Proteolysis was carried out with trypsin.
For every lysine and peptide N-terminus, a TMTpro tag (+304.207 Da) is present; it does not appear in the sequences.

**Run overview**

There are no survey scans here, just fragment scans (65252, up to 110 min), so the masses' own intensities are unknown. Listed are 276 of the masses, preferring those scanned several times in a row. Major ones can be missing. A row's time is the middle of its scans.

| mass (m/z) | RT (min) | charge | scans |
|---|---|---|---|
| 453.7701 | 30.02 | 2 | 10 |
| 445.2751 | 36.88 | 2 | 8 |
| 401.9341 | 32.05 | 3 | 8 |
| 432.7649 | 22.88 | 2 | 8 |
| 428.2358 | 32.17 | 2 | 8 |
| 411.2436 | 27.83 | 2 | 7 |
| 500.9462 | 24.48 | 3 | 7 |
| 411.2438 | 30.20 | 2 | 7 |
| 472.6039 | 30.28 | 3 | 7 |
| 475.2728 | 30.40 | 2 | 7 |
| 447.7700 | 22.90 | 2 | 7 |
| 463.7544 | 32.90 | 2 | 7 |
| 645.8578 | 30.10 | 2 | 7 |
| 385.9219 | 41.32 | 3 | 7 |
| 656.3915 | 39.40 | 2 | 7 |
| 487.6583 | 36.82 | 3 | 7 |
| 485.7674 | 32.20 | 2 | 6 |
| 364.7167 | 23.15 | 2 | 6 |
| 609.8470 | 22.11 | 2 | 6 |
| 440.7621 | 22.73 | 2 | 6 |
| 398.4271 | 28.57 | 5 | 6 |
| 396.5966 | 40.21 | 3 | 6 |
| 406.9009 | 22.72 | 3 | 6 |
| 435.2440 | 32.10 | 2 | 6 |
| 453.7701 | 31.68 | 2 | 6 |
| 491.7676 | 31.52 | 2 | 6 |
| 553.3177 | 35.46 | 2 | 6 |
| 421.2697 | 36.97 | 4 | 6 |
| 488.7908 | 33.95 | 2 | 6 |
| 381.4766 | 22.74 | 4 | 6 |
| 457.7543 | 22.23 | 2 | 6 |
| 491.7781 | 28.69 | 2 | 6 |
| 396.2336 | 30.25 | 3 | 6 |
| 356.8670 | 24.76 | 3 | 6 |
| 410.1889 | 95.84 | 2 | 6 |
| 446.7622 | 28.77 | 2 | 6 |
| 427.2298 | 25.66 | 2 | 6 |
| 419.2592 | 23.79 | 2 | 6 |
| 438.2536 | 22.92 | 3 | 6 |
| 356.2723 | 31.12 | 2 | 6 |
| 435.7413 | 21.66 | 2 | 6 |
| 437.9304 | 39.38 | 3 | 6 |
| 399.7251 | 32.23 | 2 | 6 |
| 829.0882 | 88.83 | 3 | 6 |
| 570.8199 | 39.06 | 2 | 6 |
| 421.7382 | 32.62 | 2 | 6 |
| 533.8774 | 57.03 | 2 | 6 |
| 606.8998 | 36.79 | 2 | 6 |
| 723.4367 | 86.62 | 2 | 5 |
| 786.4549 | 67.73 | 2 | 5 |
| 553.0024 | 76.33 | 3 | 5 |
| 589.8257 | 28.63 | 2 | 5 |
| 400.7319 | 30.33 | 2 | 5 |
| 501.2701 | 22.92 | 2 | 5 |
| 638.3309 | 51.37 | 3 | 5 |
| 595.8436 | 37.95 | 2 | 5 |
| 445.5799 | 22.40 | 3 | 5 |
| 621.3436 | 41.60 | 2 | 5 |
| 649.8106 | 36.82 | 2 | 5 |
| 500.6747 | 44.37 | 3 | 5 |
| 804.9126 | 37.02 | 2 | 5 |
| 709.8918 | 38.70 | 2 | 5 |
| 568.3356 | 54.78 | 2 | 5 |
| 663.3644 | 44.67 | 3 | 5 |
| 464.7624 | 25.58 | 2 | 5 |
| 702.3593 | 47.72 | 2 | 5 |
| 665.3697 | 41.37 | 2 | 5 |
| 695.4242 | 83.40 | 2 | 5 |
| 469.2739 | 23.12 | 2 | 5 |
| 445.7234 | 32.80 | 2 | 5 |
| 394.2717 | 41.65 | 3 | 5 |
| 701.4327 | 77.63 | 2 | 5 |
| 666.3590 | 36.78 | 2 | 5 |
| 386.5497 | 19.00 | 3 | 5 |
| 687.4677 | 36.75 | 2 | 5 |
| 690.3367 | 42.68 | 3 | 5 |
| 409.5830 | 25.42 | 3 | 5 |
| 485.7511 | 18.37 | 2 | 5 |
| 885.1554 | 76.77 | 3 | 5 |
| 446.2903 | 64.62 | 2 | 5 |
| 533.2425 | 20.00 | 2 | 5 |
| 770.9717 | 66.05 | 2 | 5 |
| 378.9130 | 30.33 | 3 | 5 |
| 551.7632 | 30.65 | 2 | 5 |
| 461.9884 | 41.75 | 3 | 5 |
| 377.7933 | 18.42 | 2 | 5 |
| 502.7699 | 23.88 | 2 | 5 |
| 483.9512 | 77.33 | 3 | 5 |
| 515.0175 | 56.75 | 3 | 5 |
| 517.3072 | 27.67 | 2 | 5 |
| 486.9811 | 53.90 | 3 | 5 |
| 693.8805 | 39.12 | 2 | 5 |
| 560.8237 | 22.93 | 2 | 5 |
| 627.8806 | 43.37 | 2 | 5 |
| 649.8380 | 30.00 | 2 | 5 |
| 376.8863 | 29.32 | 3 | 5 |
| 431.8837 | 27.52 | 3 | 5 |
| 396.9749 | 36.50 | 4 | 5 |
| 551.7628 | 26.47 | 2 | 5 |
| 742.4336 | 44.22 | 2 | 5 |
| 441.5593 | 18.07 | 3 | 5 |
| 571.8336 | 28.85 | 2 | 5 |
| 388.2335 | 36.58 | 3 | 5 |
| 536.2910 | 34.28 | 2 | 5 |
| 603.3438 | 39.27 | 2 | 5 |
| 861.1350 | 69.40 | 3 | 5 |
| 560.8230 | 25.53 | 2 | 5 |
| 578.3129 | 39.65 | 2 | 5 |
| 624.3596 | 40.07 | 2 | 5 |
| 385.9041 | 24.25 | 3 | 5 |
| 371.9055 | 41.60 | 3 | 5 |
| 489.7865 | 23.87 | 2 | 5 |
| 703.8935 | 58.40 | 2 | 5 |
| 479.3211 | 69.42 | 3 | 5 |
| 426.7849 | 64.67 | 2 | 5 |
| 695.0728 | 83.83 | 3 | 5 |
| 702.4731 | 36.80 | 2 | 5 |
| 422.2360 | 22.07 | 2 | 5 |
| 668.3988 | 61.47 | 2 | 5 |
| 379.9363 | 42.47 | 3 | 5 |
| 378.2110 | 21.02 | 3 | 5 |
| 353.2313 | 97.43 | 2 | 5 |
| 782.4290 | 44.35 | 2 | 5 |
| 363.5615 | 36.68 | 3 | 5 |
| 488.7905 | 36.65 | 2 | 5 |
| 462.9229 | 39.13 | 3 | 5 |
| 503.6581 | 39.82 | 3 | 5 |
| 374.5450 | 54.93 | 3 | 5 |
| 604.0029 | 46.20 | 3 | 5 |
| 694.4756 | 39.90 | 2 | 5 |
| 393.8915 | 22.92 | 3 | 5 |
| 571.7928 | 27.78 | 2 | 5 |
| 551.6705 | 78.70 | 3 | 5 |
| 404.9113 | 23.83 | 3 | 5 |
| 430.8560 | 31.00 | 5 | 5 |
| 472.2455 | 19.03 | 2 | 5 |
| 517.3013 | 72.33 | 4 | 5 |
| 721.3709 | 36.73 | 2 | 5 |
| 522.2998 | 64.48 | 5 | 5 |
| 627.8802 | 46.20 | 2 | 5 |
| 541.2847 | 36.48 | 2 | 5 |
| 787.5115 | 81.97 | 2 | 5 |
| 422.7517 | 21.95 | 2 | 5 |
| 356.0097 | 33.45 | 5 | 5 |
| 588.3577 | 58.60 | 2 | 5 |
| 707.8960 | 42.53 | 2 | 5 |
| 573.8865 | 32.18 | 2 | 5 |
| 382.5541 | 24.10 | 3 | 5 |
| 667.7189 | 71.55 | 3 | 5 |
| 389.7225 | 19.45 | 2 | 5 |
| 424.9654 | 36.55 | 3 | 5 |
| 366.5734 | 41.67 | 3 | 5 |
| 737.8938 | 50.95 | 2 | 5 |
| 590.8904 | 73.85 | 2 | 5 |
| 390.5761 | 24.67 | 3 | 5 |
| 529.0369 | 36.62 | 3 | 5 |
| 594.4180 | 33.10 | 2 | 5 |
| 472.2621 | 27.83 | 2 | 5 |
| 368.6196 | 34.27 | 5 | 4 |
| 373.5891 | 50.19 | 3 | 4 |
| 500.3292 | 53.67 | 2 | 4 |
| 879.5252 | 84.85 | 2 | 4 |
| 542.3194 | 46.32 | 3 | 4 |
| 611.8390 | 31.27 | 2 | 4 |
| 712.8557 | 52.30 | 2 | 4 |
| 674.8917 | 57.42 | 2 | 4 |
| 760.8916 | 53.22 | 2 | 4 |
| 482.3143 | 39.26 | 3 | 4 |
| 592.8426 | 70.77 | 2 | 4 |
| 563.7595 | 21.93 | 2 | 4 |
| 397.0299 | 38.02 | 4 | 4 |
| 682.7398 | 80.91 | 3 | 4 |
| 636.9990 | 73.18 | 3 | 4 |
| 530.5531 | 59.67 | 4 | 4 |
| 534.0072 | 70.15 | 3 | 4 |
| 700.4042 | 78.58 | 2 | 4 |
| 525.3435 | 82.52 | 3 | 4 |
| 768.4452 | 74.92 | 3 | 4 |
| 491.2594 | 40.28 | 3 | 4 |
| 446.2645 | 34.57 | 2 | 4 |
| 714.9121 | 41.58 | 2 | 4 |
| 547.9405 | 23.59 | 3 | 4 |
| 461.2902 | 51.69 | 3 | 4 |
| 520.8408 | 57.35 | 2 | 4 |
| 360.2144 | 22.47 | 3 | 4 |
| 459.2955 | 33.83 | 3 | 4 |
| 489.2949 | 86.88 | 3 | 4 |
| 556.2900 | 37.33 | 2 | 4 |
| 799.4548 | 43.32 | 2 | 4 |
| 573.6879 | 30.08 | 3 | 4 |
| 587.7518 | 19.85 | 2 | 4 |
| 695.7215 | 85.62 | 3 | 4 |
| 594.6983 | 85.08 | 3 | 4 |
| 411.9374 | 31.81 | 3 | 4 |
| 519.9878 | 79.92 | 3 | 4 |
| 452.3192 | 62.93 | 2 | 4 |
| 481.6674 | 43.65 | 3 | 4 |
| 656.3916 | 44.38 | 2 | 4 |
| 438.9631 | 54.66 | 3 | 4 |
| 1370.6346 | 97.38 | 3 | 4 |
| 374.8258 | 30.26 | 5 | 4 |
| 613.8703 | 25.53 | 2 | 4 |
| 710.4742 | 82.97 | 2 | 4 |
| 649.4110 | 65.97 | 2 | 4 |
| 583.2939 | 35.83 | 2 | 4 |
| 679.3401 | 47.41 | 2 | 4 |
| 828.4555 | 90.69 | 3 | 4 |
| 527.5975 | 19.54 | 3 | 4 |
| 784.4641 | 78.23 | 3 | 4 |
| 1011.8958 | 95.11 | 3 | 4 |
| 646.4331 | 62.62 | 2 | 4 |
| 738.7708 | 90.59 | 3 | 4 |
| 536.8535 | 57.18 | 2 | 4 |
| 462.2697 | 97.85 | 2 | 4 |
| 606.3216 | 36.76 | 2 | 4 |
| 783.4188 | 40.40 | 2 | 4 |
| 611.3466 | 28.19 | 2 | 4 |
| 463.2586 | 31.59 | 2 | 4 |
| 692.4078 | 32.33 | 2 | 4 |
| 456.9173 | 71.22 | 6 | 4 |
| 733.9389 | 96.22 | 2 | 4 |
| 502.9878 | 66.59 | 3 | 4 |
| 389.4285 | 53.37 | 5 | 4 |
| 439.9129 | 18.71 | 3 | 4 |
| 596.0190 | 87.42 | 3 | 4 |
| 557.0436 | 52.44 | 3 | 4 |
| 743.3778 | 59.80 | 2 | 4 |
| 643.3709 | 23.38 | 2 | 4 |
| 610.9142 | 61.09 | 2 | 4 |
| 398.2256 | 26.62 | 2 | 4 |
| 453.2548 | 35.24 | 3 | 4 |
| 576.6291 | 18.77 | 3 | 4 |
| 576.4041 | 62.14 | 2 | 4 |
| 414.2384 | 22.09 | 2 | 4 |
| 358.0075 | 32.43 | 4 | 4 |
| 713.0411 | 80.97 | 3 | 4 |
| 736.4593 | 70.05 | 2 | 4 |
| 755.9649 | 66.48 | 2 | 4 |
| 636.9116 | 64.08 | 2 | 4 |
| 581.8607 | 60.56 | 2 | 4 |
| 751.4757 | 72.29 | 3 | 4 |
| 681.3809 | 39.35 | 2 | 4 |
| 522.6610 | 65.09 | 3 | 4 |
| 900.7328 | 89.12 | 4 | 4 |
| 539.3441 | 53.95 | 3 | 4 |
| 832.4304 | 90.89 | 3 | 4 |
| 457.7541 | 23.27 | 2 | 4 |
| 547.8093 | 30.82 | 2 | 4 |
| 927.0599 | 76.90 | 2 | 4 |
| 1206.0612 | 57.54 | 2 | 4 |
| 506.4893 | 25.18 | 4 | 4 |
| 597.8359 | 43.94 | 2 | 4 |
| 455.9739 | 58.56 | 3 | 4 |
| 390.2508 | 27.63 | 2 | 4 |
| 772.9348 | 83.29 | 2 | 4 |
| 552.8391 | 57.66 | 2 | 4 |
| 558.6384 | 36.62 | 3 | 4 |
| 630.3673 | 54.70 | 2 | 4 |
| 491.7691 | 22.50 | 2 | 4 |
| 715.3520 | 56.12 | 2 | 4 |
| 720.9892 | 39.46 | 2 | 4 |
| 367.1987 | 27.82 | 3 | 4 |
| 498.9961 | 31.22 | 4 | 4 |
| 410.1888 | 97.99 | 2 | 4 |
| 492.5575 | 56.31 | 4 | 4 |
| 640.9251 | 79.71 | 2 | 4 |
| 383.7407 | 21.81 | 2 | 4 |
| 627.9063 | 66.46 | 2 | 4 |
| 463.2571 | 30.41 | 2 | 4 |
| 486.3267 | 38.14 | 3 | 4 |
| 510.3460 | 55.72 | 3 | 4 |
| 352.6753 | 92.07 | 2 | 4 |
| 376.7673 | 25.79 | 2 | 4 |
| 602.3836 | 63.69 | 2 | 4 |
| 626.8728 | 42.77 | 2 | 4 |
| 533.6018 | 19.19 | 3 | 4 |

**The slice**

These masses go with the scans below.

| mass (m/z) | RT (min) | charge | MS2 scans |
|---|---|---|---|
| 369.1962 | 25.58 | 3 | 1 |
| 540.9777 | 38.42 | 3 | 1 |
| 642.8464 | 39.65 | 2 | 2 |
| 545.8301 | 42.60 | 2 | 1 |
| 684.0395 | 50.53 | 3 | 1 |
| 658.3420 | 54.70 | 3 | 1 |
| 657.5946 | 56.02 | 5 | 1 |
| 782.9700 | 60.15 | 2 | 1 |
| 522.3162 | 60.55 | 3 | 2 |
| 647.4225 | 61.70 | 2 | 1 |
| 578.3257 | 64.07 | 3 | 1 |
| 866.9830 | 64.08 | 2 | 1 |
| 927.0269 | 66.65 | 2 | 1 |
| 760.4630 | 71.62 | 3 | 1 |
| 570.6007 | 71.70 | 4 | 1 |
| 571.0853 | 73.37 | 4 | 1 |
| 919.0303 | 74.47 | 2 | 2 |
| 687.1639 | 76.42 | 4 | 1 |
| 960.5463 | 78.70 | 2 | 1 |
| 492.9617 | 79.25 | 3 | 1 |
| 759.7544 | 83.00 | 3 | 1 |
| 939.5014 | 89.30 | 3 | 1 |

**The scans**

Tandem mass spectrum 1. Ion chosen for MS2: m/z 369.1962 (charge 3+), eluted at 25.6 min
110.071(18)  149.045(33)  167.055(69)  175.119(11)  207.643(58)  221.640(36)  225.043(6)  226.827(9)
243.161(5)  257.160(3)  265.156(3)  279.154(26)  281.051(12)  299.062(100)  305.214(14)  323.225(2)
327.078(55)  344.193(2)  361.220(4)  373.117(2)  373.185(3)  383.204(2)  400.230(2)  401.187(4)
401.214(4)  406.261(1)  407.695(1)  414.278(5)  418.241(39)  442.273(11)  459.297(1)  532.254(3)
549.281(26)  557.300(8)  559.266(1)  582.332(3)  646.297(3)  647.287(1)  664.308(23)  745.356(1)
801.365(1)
Annotated peaks: 418.24 = y4 | 221.64 = b1++ | 279.15 = b2++ | 549.28 = y5 | 664.31 = y6 | 110.07 = H immonium | 305.21 = cleaved tag | 175.12 = y1 | 442.27 = b1 | 557.30 = b2 | 414.28 = a1 | 401.21 = y4-NH3 | 361.22 = y3 | 257.16 = y2-NH3 | 373.19 = b4++ | 646.30 = y6-H2O | 532.25 = y5-NH3 | 344.19 = y3-NH3 | 400.23 = y4-H2O | 745.36 = b4 | 407.70 = b5-H2O++ | 647.29 = y6-NH3
Suggested sequence: HDMGSVR
Confidence: high

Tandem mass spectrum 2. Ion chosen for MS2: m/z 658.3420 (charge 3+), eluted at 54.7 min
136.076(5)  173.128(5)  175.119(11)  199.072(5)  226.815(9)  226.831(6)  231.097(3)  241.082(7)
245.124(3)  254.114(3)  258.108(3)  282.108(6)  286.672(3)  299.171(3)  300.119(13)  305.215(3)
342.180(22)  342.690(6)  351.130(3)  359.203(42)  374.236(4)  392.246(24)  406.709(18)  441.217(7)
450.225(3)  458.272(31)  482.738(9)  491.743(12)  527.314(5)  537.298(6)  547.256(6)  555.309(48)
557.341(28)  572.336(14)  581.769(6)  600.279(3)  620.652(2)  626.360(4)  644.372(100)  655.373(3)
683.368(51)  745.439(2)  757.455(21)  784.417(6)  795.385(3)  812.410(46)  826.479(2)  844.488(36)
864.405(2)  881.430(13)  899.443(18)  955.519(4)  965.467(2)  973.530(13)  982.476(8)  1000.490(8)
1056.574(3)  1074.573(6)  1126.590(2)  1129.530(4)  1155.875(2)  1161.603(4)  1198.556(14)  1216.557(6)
Annotated peaks: 644.37 = y6 | 683.37 = b3 | 555.31 = b2 | 812.41 = b4 | 359.20 = y3 | 844.49 = y8 | 458.27 = y4 | 557.34 = y5 | 392.25 = b1 | 342.18 = y3-NH3 | 757.46 = y7 | 899.44 = b5 | 1198.56 = b8-H2O | 973.53 = y9 | 881.43 = b5-H2O | 175.12 = y1 | 982.48 = b6-H2O | 1000.49 = b6 | 1074.57 = y10 | 537.30 = b2-H2O | 784.42 = a4 | 1216.56 = b8 | 136.08 = Y immonium | 527.31 = a2 | 626.36 = y6-H2O | 955.52 = y9-H2O | 1129.53 = b7 | 1161.60 = y11 | 245.12 = y2-NH3 | 305.22 = cleaved tag | 655.37 = a3 | 231.10 = TE internal | 258.11 = QE internal | 1056.57 = y10-H2O | 795.39 = b4-NH3 | 826.48 = y8-H2O
Suggested sequence: SYQESTESISVVPSR
Confidence: high

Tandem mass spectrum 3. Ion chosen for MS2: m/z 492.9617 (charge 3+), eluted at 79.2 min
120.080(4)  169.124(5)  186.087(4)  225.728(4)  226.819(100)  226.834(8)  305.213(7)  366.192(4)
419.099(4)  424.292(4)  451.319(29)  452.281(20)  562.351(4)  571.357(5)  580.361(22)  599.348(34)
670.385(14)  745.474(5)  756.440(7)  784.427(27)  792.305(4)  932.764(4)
Annotated peaks: 599.35 = b2 | 451.32 = y1 | 784.43 = b4 | 580.36 = y2 | 452.28 = b1 | 670.39 = b3 | 305.21 = cleaved tag | 571.36 = a2 | 120.08 = F immonium | 562.35 = y2-H2O | 186.09 = AN internal
Suggested sequence: FFANLEK
Confidence: high

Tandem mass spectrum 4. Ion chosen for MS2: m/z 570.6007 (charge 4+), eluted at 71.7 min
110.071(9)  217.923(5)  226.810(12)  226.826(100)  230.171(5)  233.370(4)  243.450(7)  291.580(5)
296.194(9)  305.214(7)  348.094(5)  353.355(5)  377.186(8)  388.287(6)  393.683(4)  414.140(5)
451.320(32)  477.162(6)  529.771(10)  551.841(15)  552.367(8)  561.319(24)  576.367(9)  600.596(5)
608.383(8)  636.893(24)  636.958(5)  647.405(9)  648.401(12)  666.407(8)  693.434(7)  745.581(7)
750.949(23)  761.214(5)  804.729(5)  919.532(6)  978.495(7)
Annotated peaks: 451.32 = y1 | 636.89 = b6++ | 750.95 = b8++ | 551.84 = b4++ | 648.40 = y4-H2O | 296.19 = y3-H2O++ | 608.38 = b5++ | 552.37 = y2 | 666.41 = y4 | 305.21 = cleaved tag | 693.43 = b7++
Suggested sequence: KTYTIGLDLGGTK
Confidence: high

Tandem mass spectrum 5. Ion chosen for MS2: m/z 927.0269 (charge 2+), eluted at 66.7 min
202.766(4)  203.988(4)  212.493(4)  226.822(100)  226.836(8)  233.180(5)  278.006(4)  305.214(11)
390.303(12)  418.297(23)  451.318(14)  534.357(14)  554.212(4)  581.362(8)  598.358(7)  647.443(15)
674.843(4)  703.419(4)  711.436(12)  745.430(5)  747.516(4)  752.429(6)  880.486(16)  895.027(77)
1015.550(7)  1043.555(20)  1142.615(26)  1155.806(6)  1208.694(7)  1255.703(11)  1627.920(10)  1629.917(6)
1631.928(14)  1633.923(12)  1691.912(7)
Annotated peaks: 895.03 = prec-CH4SO++ | 1142.62 = b7 | 418.30 = b1 | 1043.56 = b6 | 880.49 = b5 | 647.44 = y3-CH4SO | 534.36 = y2-CH4SO | 451.32 = y1 | 390.30 = a1 | 711.44 = y3 | 305.21 = cleaved tag | 1255.70 = b8 | 581.36 = b2 | 1015.55 = a6 | 1208.69 = y8-CH4SO | 598.36 = y2 | 752.43 = b4
Suggested sequence: LYGNQYVIM(ox)K
Confidence: high

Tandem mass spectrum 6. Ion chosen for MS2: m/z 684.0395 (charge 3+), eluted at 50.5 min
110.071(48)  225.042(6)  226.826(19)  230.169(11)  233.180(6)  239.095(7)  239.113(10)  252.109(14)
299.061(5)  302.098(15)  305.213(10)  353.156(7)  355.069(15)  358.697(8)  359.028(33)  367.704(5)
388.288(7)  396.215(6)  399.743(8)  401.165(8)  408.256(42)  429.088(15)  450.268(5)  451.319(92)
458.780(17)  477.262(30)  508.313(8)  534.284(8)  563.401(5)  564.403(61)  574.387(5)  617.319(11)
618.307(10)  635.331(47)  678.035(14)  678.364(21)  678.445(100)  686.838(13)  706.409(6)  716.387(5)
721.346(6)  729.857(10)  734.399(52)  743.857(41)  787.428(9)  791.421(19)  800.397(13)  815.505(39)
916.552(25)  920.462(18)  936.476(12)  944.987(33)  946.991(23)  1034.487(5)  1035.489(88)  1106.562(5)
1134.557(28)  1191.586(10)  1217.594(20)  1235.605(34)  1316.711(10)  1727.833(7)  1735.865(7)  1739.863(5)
Annotated peaks: 678.45 = y3 | 451.32 = y1 | 1035.49 = b8 | 564.40 = y2 | 734.40 = b5 | 110.07 = H immonium | 635.33 = b4 | 408.26 = y4++ | 743.86 = b12++ | 815.51 = y4 | 1235.61 = b10 | 477.26 = b2 | 1134.56 = b9 | 916.55 = y5 | 678.36 = prec-NH3+++ | 1217.59 = b10-H2O | 791.42 = b6 | 920.46 = b7 | 458.78 = y5++ | 302.10 = GED internal | 678.04 = prec-H2O+++ | 252.11 = HN internal | 686.84 = b11++ | 800.40 = b13++ | 617.32 = b4-H2O | 239.11 = TH internal | 1316.71 = y9 | 305.21 = cleaved tag | 787.43 = y12++ | 401.17 = VGED internal | 508.31 = y6++ | 399.74 = y4-NH3++ | 534.28 = b3 | 353.16 = THN internal | 706.41 = a5 | 1106.56 = a9 | 450.27 = y5-NH3++ | 716.39 = b5-H2O
Suggested sequence: GDGTVGEDVTHNIK
Confidence: high

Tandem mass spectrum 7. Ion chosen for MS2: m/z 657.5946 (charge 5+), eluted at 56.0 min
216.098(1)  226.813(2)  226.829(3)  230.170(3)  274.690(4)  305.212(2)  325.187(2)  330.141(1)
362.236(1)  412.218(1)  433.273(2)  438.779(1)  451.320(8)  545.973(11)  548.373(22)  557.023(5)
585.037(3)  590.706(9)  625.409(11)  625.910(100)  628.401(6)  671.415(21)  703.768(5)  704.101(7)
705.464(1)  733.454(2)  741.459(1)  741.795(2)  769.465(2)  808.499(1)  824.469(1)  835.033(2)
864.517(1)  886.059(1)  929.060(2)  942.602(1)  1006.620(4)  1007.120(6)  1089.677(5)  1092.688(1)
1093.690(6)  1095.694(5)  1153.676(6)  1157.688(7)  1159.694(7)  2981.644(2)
Annotated peaks: 548.37 = y2 | 671.42 = b11+++ | 590.71 = b9+++ | 451.32 = y1 | 704.10 = b12+++ M+1 | 1159.69 = b14-H2O++ | 1007.12 = b11++ M+1 | 628.40 = b10+++ | 557.02 = b8+++ | 703.77 = b12+++ | 274.69 = y2++ | 1006.62 = b11++ | 741.80 = b13+++ M+1 | 325.19 = PIN internal | 733.45 = y4 | 835.03 = b8++ | 305.21 = cleaved tag | 330.14 = NSQ internal | 741.46 = b13+++ | 412.22 = PINS internal
Suggested sequence: KGKANTGVTLEPINSQNAPK
Confidence: high

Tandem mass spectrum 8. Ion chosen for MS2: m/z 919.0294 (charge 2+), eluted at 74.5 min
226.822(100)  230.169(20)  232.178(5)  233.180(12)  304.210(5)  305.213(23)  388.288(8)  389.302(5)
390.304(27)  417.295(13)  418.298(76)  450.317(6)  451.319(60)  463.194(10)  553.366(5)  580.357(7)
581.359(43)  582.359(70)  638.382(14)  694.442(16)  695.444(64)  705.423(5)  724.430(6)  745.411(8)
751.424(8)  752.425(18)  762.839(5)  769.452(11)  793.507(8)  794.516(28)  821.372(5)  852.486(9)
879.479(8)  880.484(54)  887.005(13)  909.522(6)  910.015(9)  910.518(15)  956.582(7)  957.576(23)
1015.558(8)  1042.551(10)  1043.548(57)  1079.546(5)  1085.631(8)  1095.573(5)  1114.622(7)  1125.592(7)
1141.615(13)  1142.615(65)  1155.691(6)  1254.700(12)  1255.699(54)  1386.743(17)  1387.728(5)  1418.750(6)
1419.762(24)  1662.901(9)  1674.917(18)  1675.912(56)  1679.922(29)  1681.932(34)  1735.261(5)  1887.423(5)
Compared with scan 5, the neutral mass is about 15.99 Da lighter. Shared peaks include that scan's b1, b2, b4, b5, b6, b7, b8 and y1. Moved by the same mass: that scan's y2 to 582.36, y3 to 695.44.
Annotated peaks: 418.30 = b1 | 582.36 = y2 | 1142.62 = b7 | 695.44 = y3 | 451.32 = y1 | 1043.55 = b6 | 1255.70 = b8 | 880.48 = b5 | 581.36 = b2 | 794.52 = y4 | 390.30 = a1 | 1419.76 = y9 | 957.58 = y5 | 305.21 = cleaved tag | 752.43 = b4 | 1386.74 = b9 | 910.52 = prec-NH3++ | 638.38 = b3 | 463.19 = YGNQ internal | 852.49 = a5 | 1015.56 = a6 | 1085.63 = y6 | 1114.62 = a7 | 1125.59 = b7-NH3 | 724.43 = a4 | 553.37 = a2
Suggested sequence: LYGNQYVIMK
Confidence: high

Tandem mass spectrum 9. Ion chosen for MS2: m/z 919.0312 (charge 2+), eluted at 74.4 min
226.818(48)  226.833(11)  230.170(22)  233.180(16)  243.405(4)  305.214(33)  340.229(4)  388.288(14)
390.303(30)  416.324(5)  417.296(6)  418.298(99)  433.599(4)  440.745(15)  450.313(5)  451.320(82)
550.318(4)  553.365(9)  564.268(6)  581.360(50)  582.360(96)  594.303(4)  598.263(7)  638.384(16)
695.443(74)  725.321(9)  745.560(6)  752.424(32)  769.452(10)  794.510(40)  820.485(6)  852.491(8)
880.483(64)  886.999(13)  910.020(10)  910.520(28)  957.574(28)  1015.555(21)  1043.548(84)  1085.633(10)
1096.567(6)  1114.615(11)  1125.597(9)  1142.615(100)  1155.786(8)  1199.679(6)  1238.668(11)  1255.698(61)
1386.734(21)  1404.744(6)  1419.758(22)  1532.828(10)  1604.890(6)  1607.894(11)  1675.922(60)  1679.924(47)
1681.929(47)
The same precursor as scan 8 and at about the same time. Shared peaks include scan 8's b9, y1, y2, y3, y4, y5, y6 and y9.
Annotated peaks: 1142.62 = b7 | 418.30 = b1 | 582.36 = y2 | 1043.55 = b6 | 451.32 = y1 | 695.44 = y3 | 880.48 = b5 | 1255.70 = b8 | 581.36 = b2 | 794.51 = y4 | 305.21 = cleaved tag | 752.42 = b4 | 390.30 = a1 | 957.57 = y5 | 910.52 = prec-NH3++ | 1419.76 = y9 | 1015.56 = a6 | 1386.73 = b9 | 638.38 = b3 | 1238.67 = b8-NH3 | 1114.62 = a7 | 910.02 = prec-H2O++ | 1085.63 = y6 | 553.37 = a2 | 1125.60 = b7-NH3 | 852.49 = a5 | 1199.68 = y7
Suggested sequence: LYGNQYVIMK
Confidence: high

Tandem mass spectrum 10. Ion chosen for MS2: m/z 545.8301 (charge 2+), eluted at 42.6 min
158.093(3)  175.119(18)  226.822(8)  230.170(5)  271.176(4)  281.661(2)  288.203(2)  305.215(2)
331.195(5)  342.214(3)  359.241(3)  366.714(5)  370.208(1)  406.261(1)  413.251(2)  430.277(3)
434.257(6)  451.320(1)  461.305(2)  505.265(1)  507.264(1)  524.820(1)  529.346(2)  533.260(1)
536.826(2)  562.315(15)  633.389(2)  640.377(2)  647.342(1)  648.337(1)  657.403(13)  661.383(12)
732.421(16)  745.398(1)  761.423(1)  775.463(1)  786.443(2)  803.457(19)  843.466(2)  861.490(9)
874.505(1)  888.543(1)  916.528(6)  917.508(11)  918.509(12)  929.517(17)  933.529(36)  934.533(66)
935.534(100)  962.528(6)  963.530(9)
Annotated peaks: 803.46 = b5 | 175.12 = y1 | 732.42 = b4 | 562.32 = b2 | 657.40 = y6 | 661.38 = b3 | 434.26 = b1 | 271.18 = y2-NH3 | 158.09 = y1-NH3 | 430.28 = y4 | 359.24 = y3 | 342.21 = y3-NH3 | 529.35 = y5 | 536.83 = prec-H2O++ | 288.20 = y2 | 633.39 = a3 | 305.22 = cleaved tag | 640.38 = y6-NH3 | 413.25 = y4-NH3 | 406.26 = a1 | 775.46 = a5 | 370.21 = QVAA internal
Suggested sequence: EQVAALR
Confidence: high

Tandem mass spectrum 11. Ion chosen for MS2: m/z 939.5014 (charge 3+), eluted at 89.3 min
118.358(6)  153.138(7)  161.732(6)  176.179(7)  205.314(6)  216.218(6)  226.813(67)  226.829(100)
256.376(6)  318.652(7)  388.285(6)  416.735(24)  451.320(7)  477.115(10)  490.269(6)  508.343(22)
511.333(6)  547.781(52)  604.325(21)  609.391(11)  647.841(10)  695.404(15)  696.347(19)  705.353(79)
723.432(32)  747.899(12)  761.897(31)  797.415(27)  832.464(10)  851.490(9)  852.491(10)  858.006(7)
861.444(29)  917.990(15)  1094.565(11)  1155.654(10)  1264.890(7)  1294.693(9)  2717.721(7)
Annotated peaks: 705.35 = b9++ | 547.78 = b6++ | 723.43 = y4 | 761.90 = b10++ | 861.44 = b12++ | 797.42 = b11++ | 416.74 = b4++ | 508.34 = y2 | 604.33 = b7++ | 696.35 = b9-H2O++ | 695.40 = b3 | 917.99 = b13++ | 1094.57 = b6 | 609.39 = y3 | 832.46 = b4 | 647.84 = b8++ | 852.49 = y5 M+1 | 851.49 = y5 | 451.32 = y1 | 490.27 = b5++
Suggested sequence: LNYHFDISDIAQLMQNTGK
Confidence: high

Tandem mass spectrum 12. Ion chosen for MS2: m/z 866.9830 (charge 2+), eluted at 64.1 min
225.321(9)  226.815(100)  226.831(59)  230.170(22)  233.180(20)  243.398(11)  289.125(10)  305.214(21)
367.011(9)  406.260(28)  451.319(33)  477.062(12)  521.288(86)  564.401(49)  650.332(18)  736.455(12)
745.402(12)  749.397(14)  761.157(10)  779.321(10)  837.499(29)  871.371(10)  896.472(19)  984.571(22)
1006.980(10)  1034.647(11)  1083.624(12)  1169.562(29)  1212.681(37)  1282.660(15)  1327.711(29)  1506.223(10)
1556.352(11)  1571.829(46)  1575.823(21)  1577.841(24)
Annotated peaks: 521.29 = b2 | 564.40 = y2 | 1212.68 = y8 | 451.32 = y1 | 837.50 = y5 | 1327.71 = y9 | 1169.56 = b8 | 406.26 = b1 | 984.57 = y6 | 305.21 = cleaved tag | 896.47 = b5 | 650.33 = b3 | 1282.66 = b9 | 749.40 = b4 | 736.46 = y4 | 1083.62 = y7
Suggested sequence: TN(deam)EVFTGDIK
Confidence: high

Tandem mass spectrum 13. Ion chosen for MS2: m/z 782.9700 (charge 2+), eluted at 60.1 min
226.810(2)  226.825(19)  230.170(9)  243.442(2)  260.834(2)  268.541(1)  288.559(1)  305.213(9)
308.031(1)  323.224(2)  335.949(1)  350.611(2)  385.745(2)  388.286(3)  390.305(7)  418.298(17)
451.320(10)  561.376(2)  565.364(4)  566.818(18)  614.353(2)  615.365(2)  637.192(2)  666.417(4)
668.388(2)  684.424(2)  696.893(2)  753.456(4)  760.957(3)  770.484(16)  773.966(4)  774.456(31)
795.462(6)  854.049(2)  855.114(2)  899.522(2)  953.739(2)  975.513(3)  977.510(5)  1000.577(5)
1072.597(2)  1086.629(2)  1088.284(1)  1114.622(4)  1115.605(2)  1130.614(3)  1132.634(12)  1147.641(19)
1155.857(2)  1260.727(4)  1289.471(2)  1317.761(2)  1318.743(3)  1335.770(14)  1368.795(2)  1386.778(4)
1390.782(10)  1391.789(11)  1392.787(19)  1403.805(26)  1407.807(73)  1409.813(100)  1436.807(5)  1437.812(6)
Annotated peaks: 774.46 = prec-NH3++ | 1147.64 = y6 | 418.30 = b1 | 770.48 = y3 | 451.32 = y1 | 305.21 = cleaved tag | 390.31 = a1 | 795.46 = b4 | 1000.58 = y5 | 666.42 = b3 | 753.46 = y3-NH3 | 1114.62 = b6 | 773.97 = prec-H2O++ | 565.36 = b2 | 1130.61 = y6-NH3 | 899.52 = y4 | 1086.63 = a6
Suggested sequence: IFTEYRK
Confidence: high

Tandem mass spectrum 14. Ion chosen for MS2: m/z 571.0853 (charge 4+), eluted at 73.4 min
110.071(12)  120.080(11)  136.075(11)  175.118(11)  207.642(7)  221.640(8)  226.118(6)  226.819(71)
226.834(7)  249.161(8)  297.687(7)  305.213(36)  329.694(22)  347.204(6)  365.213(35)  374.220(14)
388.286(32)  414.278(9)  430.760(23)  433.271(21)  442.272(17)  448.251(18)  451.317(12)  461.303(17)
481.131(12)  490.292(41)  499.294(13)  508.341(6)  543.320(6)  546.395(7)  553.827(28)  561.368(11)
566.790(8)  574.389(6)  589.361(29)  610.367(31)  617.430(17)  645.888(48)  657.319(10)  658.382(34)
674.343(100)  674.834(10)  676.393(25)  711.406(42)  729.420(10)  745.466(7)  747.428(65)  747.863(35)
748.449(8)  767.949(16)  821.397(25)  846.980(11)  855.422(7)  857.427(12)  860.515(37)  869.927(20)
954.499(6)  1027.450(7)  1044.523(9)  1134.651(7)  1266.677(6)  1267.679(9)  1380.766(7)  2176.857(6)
Annotated peaks: 674.34 = y6 | 747.43 = b5 | 645.89 = y9++ | 711.41 = y10++ | 490.29 = b2 | 860.52 = b6 | 305.21 = cleaved tag | 658.38 = b4-H2O | 610.37 = y8++ | 589.36 = b3 | 553.83 = y7++ | 676.39 = b4 | 433.27 = b1 | 448.25 = y4 | 617.43 = ALK internal | 767.95 = y11++ | 846.98 = y13++ | 175.12 = y1 | 561.37 = a3 | 729.42 = b5-H2O | 657.32 = y6-NH3 | 546.40 = LK internal | 347.20 = y3
Suggested sequence: QGVSALMALKPETATR
Confidence: high

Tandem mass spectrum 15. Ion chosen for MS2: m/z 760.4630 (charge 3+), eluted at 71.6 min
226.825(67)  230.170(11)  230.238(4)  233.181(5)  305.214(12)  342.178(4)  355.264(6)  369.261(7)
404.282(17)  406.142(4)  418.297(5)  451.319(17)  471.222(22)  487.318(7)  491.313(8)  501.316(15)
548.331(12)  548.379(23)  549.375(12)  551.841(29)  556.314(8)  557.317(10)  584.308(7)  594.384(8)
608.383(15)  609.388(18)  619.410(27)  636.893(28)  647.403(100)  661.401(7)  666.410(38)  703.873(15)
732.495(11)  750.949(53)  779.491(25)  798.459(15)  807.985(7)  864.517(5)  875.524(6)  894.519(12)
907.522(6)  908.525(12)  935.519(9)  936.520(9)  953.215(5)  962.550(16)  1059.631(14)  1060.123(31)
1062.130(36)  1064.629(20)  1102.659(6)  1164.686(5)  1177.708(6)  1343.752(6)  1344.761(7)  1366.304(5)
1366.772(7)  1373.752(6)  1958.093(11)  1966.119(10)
The same neutral mass as scan 4, in a different charge state and at about the same time. Shared peaks include that scan's b4++, b5++, b6++, b8++, y1 and y4.
Annotated peaks: 750.95 = b8++ | 666.41 = y4 | 551.84 = b4++ | 636.89 = b6++ | 779.49 = y5 | 1064.63 = y8 | 609.39 = y3 | 451.32 = y1 | 608.38 = b5++ | 501.32 = b3++ | 305.21 = cleaved tag | 894.52 = y6 | 369.26 = b1++ | 1177.71 = y9 | 864.52 = b11++
Suggested sequence: KTYTIGLDLGGTK
Confidence: high

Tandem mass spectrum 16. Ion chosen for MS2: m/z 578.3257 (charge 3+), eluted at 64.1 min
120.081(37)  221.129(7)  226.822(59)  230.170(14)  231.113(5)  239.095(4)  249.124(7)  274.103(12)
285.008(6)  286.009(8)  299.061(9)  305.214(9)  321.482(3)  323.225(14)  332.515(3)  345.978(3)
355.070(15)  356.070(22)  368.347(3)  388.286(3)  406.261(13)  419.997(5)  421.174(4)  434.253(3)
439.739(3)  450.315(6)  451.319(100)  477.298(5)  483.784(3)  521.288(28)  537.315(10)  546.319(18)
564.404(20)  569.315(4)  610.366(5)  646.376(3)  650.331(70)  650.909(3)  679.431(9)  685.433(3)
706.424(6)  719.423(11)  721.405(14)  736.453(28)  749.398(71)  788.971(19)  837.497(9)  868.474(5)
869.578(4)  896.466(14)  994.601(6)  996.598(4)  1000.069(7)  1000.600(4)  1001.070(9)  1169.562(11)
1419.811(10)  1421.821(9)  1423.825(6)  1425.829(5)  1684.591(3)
The same neutral mass as scan 12, at another charge and at about the same time. The peaks in common include scan 12's b3, b4, b5, b8, y1, y2, y4 and y5.
Annotated peaks: 451.32 = y1 | 749.40 = b4 | 650.33 = b3 | 120.08 = F immonium | 521.29 = b2 | 736.45 = y4 | 564.40 = y2 | 721.41 = a4 | 896.47 = b5 | 406.26 = b1 | 274.10 = TGD internal | 1169.56 = b8 | 719.42 = y4-NH3 | 305.21 = cleaved tag | 837.50 = y5 | 679.43 = y3 | 221.13 = FT-CO internal | 249.12 = FT internal | 231.11 = FT-H2O internal | 868.47 = a5 | 421.17 = FTGD internal | 483.78 = y6-H2O++
Suggested sequence: TN(deam)EVFTGDIK
Confidence: high

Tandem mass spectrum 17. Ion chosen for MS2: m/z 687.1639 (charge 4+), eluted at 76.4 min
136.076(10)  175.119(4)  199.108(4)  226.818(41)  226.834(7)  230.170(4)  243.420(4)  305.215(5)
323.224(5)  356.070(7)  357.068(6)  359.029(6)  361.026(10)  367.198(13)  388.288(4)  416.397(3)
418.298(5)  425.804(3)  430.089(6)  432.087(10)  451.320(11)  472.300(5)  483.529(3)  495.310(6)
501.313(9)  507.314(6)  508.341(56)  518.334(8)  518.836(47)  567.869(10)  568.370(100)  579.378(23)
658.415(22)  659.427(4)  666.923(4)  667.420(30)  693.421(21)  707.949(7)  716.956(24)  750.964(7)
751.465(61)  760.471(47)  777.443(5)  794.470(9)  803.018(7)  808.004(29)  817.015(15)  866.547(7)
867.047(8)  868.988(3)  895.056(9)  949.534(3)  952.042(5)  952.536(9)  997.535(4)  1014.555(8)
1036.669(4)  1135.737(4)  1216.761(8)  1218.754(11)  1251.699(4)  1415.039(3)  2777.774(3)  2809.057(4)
Annotated peaks: 568.37 = b5++ | 751.47 = b9-H2O++ | 508.34 = y2 | 760.47 = b9++ | 518.84 = b4++ | 667.42 = b7++ | 808.00 = b10-H2O++ | 716.96 = b8++ | 579.38 = y3 | 658.42 = b7-H2O++ | 693.42 = y4 | 817.02 = b10++ | 451.32 = y1 | 136.08 = Y immonium | 895.06 = b12++ | 794.47 = y5 | 867.05 = b11++ M+1 | 1014.56 = y7 | 707.95 = b8-H2O++ | 866.55 = b11++ | 418.30 = b1 | 777.44 = y5-NH3 | 305.22 = cleaved tag | 199.11 = PT internal | 1135.74 = b5 | 997.54 = y7-NH3 | 1036.67 = b4 | 425.80 = b2++
Suggested sequence: IKADVPTVSLVGYTNAGK
Confidence: high

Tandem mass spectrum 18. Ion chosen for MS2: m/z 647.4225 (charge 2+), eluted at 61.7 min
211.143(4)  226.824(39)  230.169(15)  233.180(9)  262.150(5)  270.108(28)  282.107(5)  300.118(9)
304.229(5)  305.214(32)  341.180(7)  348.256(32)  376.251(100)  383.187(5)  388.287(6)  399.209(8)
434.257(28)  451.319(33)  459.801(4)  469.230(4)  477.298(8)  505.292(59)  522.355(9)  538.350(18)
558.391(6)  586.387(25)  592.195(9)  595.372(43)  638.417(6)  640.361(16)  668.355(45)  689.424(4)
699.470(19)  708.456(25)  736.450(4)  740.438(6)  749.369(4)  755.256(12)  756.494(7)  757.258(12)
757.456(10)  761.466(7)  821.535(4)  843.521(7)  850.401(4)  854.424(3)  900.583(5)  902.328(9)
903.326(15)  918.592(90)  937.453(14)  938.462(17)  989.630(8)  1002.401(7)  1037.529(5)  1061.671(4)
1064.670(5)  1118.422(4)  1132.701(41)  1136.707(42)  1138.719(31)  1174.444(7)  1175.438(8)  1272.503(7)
Annotated peaks: 376.25 = b1 | 918.59 = y6 | 595.37 = y3 | 451.32 = y1 | 305.21 = cleaved tag | 348.26 = a1 | 708.46 = y4 | 586.39 = b3 | 699.47 = b4 | 538.35 = y2 | 756.49 = b5 | 843.52 = b6 | 558.39 = a3 | 638.42 = prec-H2O++ | 900.58 = y6-H2O | 821.54 = y5 | 459.80 = y6++
Suggested sequence: APLLGSK
Confidence: high

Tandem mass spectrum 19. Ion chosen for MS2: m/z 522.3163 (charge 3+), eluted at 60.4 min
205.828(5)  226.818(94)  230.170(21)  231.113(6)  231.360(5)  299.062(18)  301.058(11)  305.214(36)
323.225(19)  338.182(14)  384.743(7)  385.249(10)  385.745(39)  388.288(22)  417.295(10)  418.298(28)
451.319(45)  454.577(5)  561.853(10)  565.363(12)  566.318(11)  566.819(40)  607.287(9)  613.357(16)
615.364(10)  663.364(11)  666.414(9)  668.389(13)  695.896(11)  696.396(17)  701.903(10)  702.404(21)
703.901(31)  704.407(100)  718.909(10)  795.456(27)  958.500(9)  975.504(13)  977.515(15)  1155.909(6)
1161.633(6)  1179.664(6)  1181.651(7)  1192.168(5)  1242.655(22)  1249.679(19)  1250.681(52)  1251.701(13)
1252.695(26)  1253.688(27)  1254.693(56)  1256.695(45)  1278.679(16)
The same neutral mass as scan 13, in a different charge state and at about the same time. The peaks in common include scan 13's b1, b2, b3, b4 and y1.
Annotated peaks: 451.32 = y1 | 385.75 = y3++ | 305.21 = cleaved tag | 418.30 = b1 | 795.46 = b4 | 565.36 = b2 | 666.41 = b3
Suggested sequence: IFTEYRK
Confidence: fairly high

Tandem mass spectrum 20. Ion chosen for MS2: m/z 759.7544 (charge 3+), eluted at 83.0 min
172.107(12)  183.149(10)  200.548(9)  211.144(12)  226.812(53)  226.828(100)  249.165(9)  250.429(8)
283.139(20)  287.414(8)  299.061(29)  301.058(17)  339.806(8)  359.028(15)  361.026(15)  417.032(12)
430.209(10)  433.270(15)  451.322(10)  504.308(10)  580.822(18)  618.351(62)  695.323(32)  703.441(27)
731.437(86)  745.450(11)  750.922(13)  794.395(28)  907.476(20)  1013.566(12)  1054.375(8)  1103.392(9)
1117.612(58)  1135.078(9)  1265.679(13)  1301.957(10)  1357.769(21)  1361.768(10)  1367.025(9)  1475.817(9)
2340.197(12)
Annotated peaks: 731.44 = b4 | 618.35 = b3 | 1117.61 = y9 | 695.32 = y5 | 794.40 = y6 | 703.44 = a4 | 907.48 = y7 | 283.14 = PGQ internal | 433.27 = b1 | 1013.57 = b7 | 504.31 = b2 | 430.21 = PGQF internal
Suggested sequence: QANLPGQFPLLVGYYHR
Confidence: high

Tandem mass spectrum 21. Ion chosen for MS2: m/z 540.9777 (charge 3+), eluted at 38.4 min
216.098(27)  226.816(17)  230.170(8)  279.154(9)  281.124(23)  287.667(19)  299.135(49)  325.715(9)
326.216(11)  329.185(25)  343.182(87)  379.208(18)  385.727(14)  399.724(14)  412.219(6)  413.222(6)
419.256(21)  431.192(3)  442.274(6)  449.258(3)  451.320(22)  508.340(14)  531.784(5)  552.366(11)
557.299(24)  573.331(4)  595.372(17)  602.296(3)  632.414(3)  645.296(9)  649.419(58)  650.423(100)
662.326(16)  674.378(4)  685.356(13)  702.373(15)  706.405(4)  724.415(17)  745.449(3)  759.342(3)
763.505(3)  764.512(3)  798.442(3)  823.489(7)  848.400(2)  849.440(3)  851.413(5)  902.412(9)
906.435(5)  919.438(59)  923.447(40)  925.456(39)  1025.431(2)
Annotated peaks: 343.18 = b3++ | 557.30 = b2 | 451.32 = y1 | 724.42 = y4 | 595.37 = y3 | 399.72 = b4++ | 508.34 = y2 | 685.36 = b3 | 279.15 = b2++ | 823.49 = y5 | 442.27 = b1 | 706.41 = y4-H2O | 798.44 = b4 | 449.26 = b5++
Suggested sequence: HDQIVESGK
Confidence: high

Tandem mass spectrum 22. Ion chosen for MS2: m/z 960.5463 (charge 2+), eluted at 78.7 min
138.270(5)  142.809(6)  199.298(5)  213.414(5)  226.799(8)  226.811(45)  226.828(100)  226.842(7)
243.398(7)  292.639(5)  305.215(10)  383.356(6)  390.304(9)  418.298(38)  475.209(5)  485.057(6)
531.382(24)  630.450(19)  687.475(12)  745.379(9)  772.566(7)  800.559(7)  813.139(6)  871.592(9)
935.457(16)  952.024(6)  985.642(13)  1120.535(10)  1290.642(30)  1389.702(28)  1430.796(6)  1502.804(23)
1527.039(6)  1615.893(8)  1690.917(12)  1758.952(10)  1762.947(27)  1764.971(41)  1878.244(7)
Annotated peaks: 418.30 = b1 | 1290.64 = y13 | 1389.70 = y14 | 531.38 = b2 | 1502.80 = y15 | 630.45 = b3 | 935.46 = y9 | 985.64 = b7 | 687.48 = b4 | 305.22 = cleaved tag | 1120.54 = y11 | 390.30 = a1 | 871.59 = b6 | 772.57 = a5 | 800.56 = b5
Suggested sequence: LIVGLANPGAEYAATR
Confidence: fairly high

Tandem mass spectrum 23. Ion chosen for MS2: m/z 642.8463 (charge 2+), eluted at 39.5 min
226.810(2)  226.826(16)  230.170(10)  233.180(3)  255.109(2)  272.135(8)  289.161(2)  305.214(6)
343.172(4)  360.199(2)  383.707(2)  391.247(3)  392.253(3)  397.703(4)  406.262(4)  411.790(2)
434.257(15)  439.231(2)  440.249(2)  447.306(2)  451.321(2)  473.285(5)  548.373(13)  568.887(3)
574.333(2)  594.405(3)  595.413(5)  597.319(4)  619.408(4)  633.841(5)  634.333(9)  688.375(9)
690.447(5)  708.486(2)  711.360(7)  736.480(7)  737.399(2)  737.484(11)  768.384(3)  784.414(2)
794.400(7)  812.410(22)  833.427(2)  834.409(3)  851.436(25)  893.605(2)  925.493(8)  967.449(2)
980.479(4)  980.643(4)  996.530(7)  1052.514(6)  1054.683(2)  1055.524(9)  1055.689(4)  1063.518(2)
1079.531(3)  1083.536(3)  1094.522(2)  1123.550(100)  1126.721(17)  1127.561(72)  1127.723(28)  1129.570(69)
Annotated peaks: 851.44 = y8 | 812.41 = b5 | 434.26 = b1 | 688.38 = y7 | 634.33 = prec-NH3++ | 272.14 = y2-NH3 | 925.49 = b6 | 996.53 = b7 | 794.40 = b5-H2O | 711.36 = b4 | 305.21 = cleaved tag | 633.84 = prec-H2O++ | 473.29 = y4 | 406.26 = a1 | 343.17 = y3-NH3 | 597.32 = b2 | 834.41 = y8-NH3 | 784.41 = a5 | 289.16 = y2 | 360.20 = y3 | 574.33 = y5 | 833.43 = y8-H2O
Suggested sequence: EYGGTLANR
Confidence: high

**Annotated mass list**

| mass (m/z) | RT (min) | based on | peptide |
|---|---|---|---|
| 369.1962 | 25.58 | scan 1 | HDMGSVR |
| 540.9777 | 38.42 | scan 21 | HDQIVESGK |
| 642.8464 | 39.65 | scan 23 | EYGGTLANR |
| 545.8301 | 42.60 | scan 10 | EQVAALR |
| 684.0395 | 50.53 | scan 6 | GDGTVGEDVTHNIK |
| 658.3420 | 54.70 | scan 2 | SYQESTESISVVPSR |
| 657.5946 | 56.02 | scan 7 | KGKANTGVTLEPINSQNAPK |
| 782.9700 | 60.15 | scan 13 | IFTEYRK |
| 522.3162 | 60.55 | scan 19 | IFTEYRK |
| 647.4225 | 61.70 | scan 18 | APLLGSK |
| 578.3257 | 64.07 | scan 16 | TN(deam)EVFTGDIK |
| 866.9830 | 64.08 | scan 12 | TN(deam)EVFTGDIK |
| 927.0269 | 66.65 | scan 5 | LYGNQYVIM(ox)K |
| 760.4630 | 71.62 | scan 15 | KTYTIGLDLGGTK |
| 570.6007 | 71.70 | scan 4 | KTYTIGLDLGGTK |
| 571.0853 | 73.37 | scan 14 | QGVSALMALKPETATR |
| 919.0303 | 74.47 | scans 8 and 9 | LYGNQYVIMK |
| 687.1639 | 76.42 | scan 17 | IKADVPTVSLVGYTNAGK |
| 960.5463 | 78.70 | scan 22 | LIVGLANPGAEYAATR |
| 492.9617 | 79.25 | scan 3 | FFANLEK |
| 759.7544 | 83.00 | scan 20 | QANLPGQFPLLVGYYHR |
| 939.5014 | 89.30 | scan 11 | LNYHFDISDIAQLMQNTGK |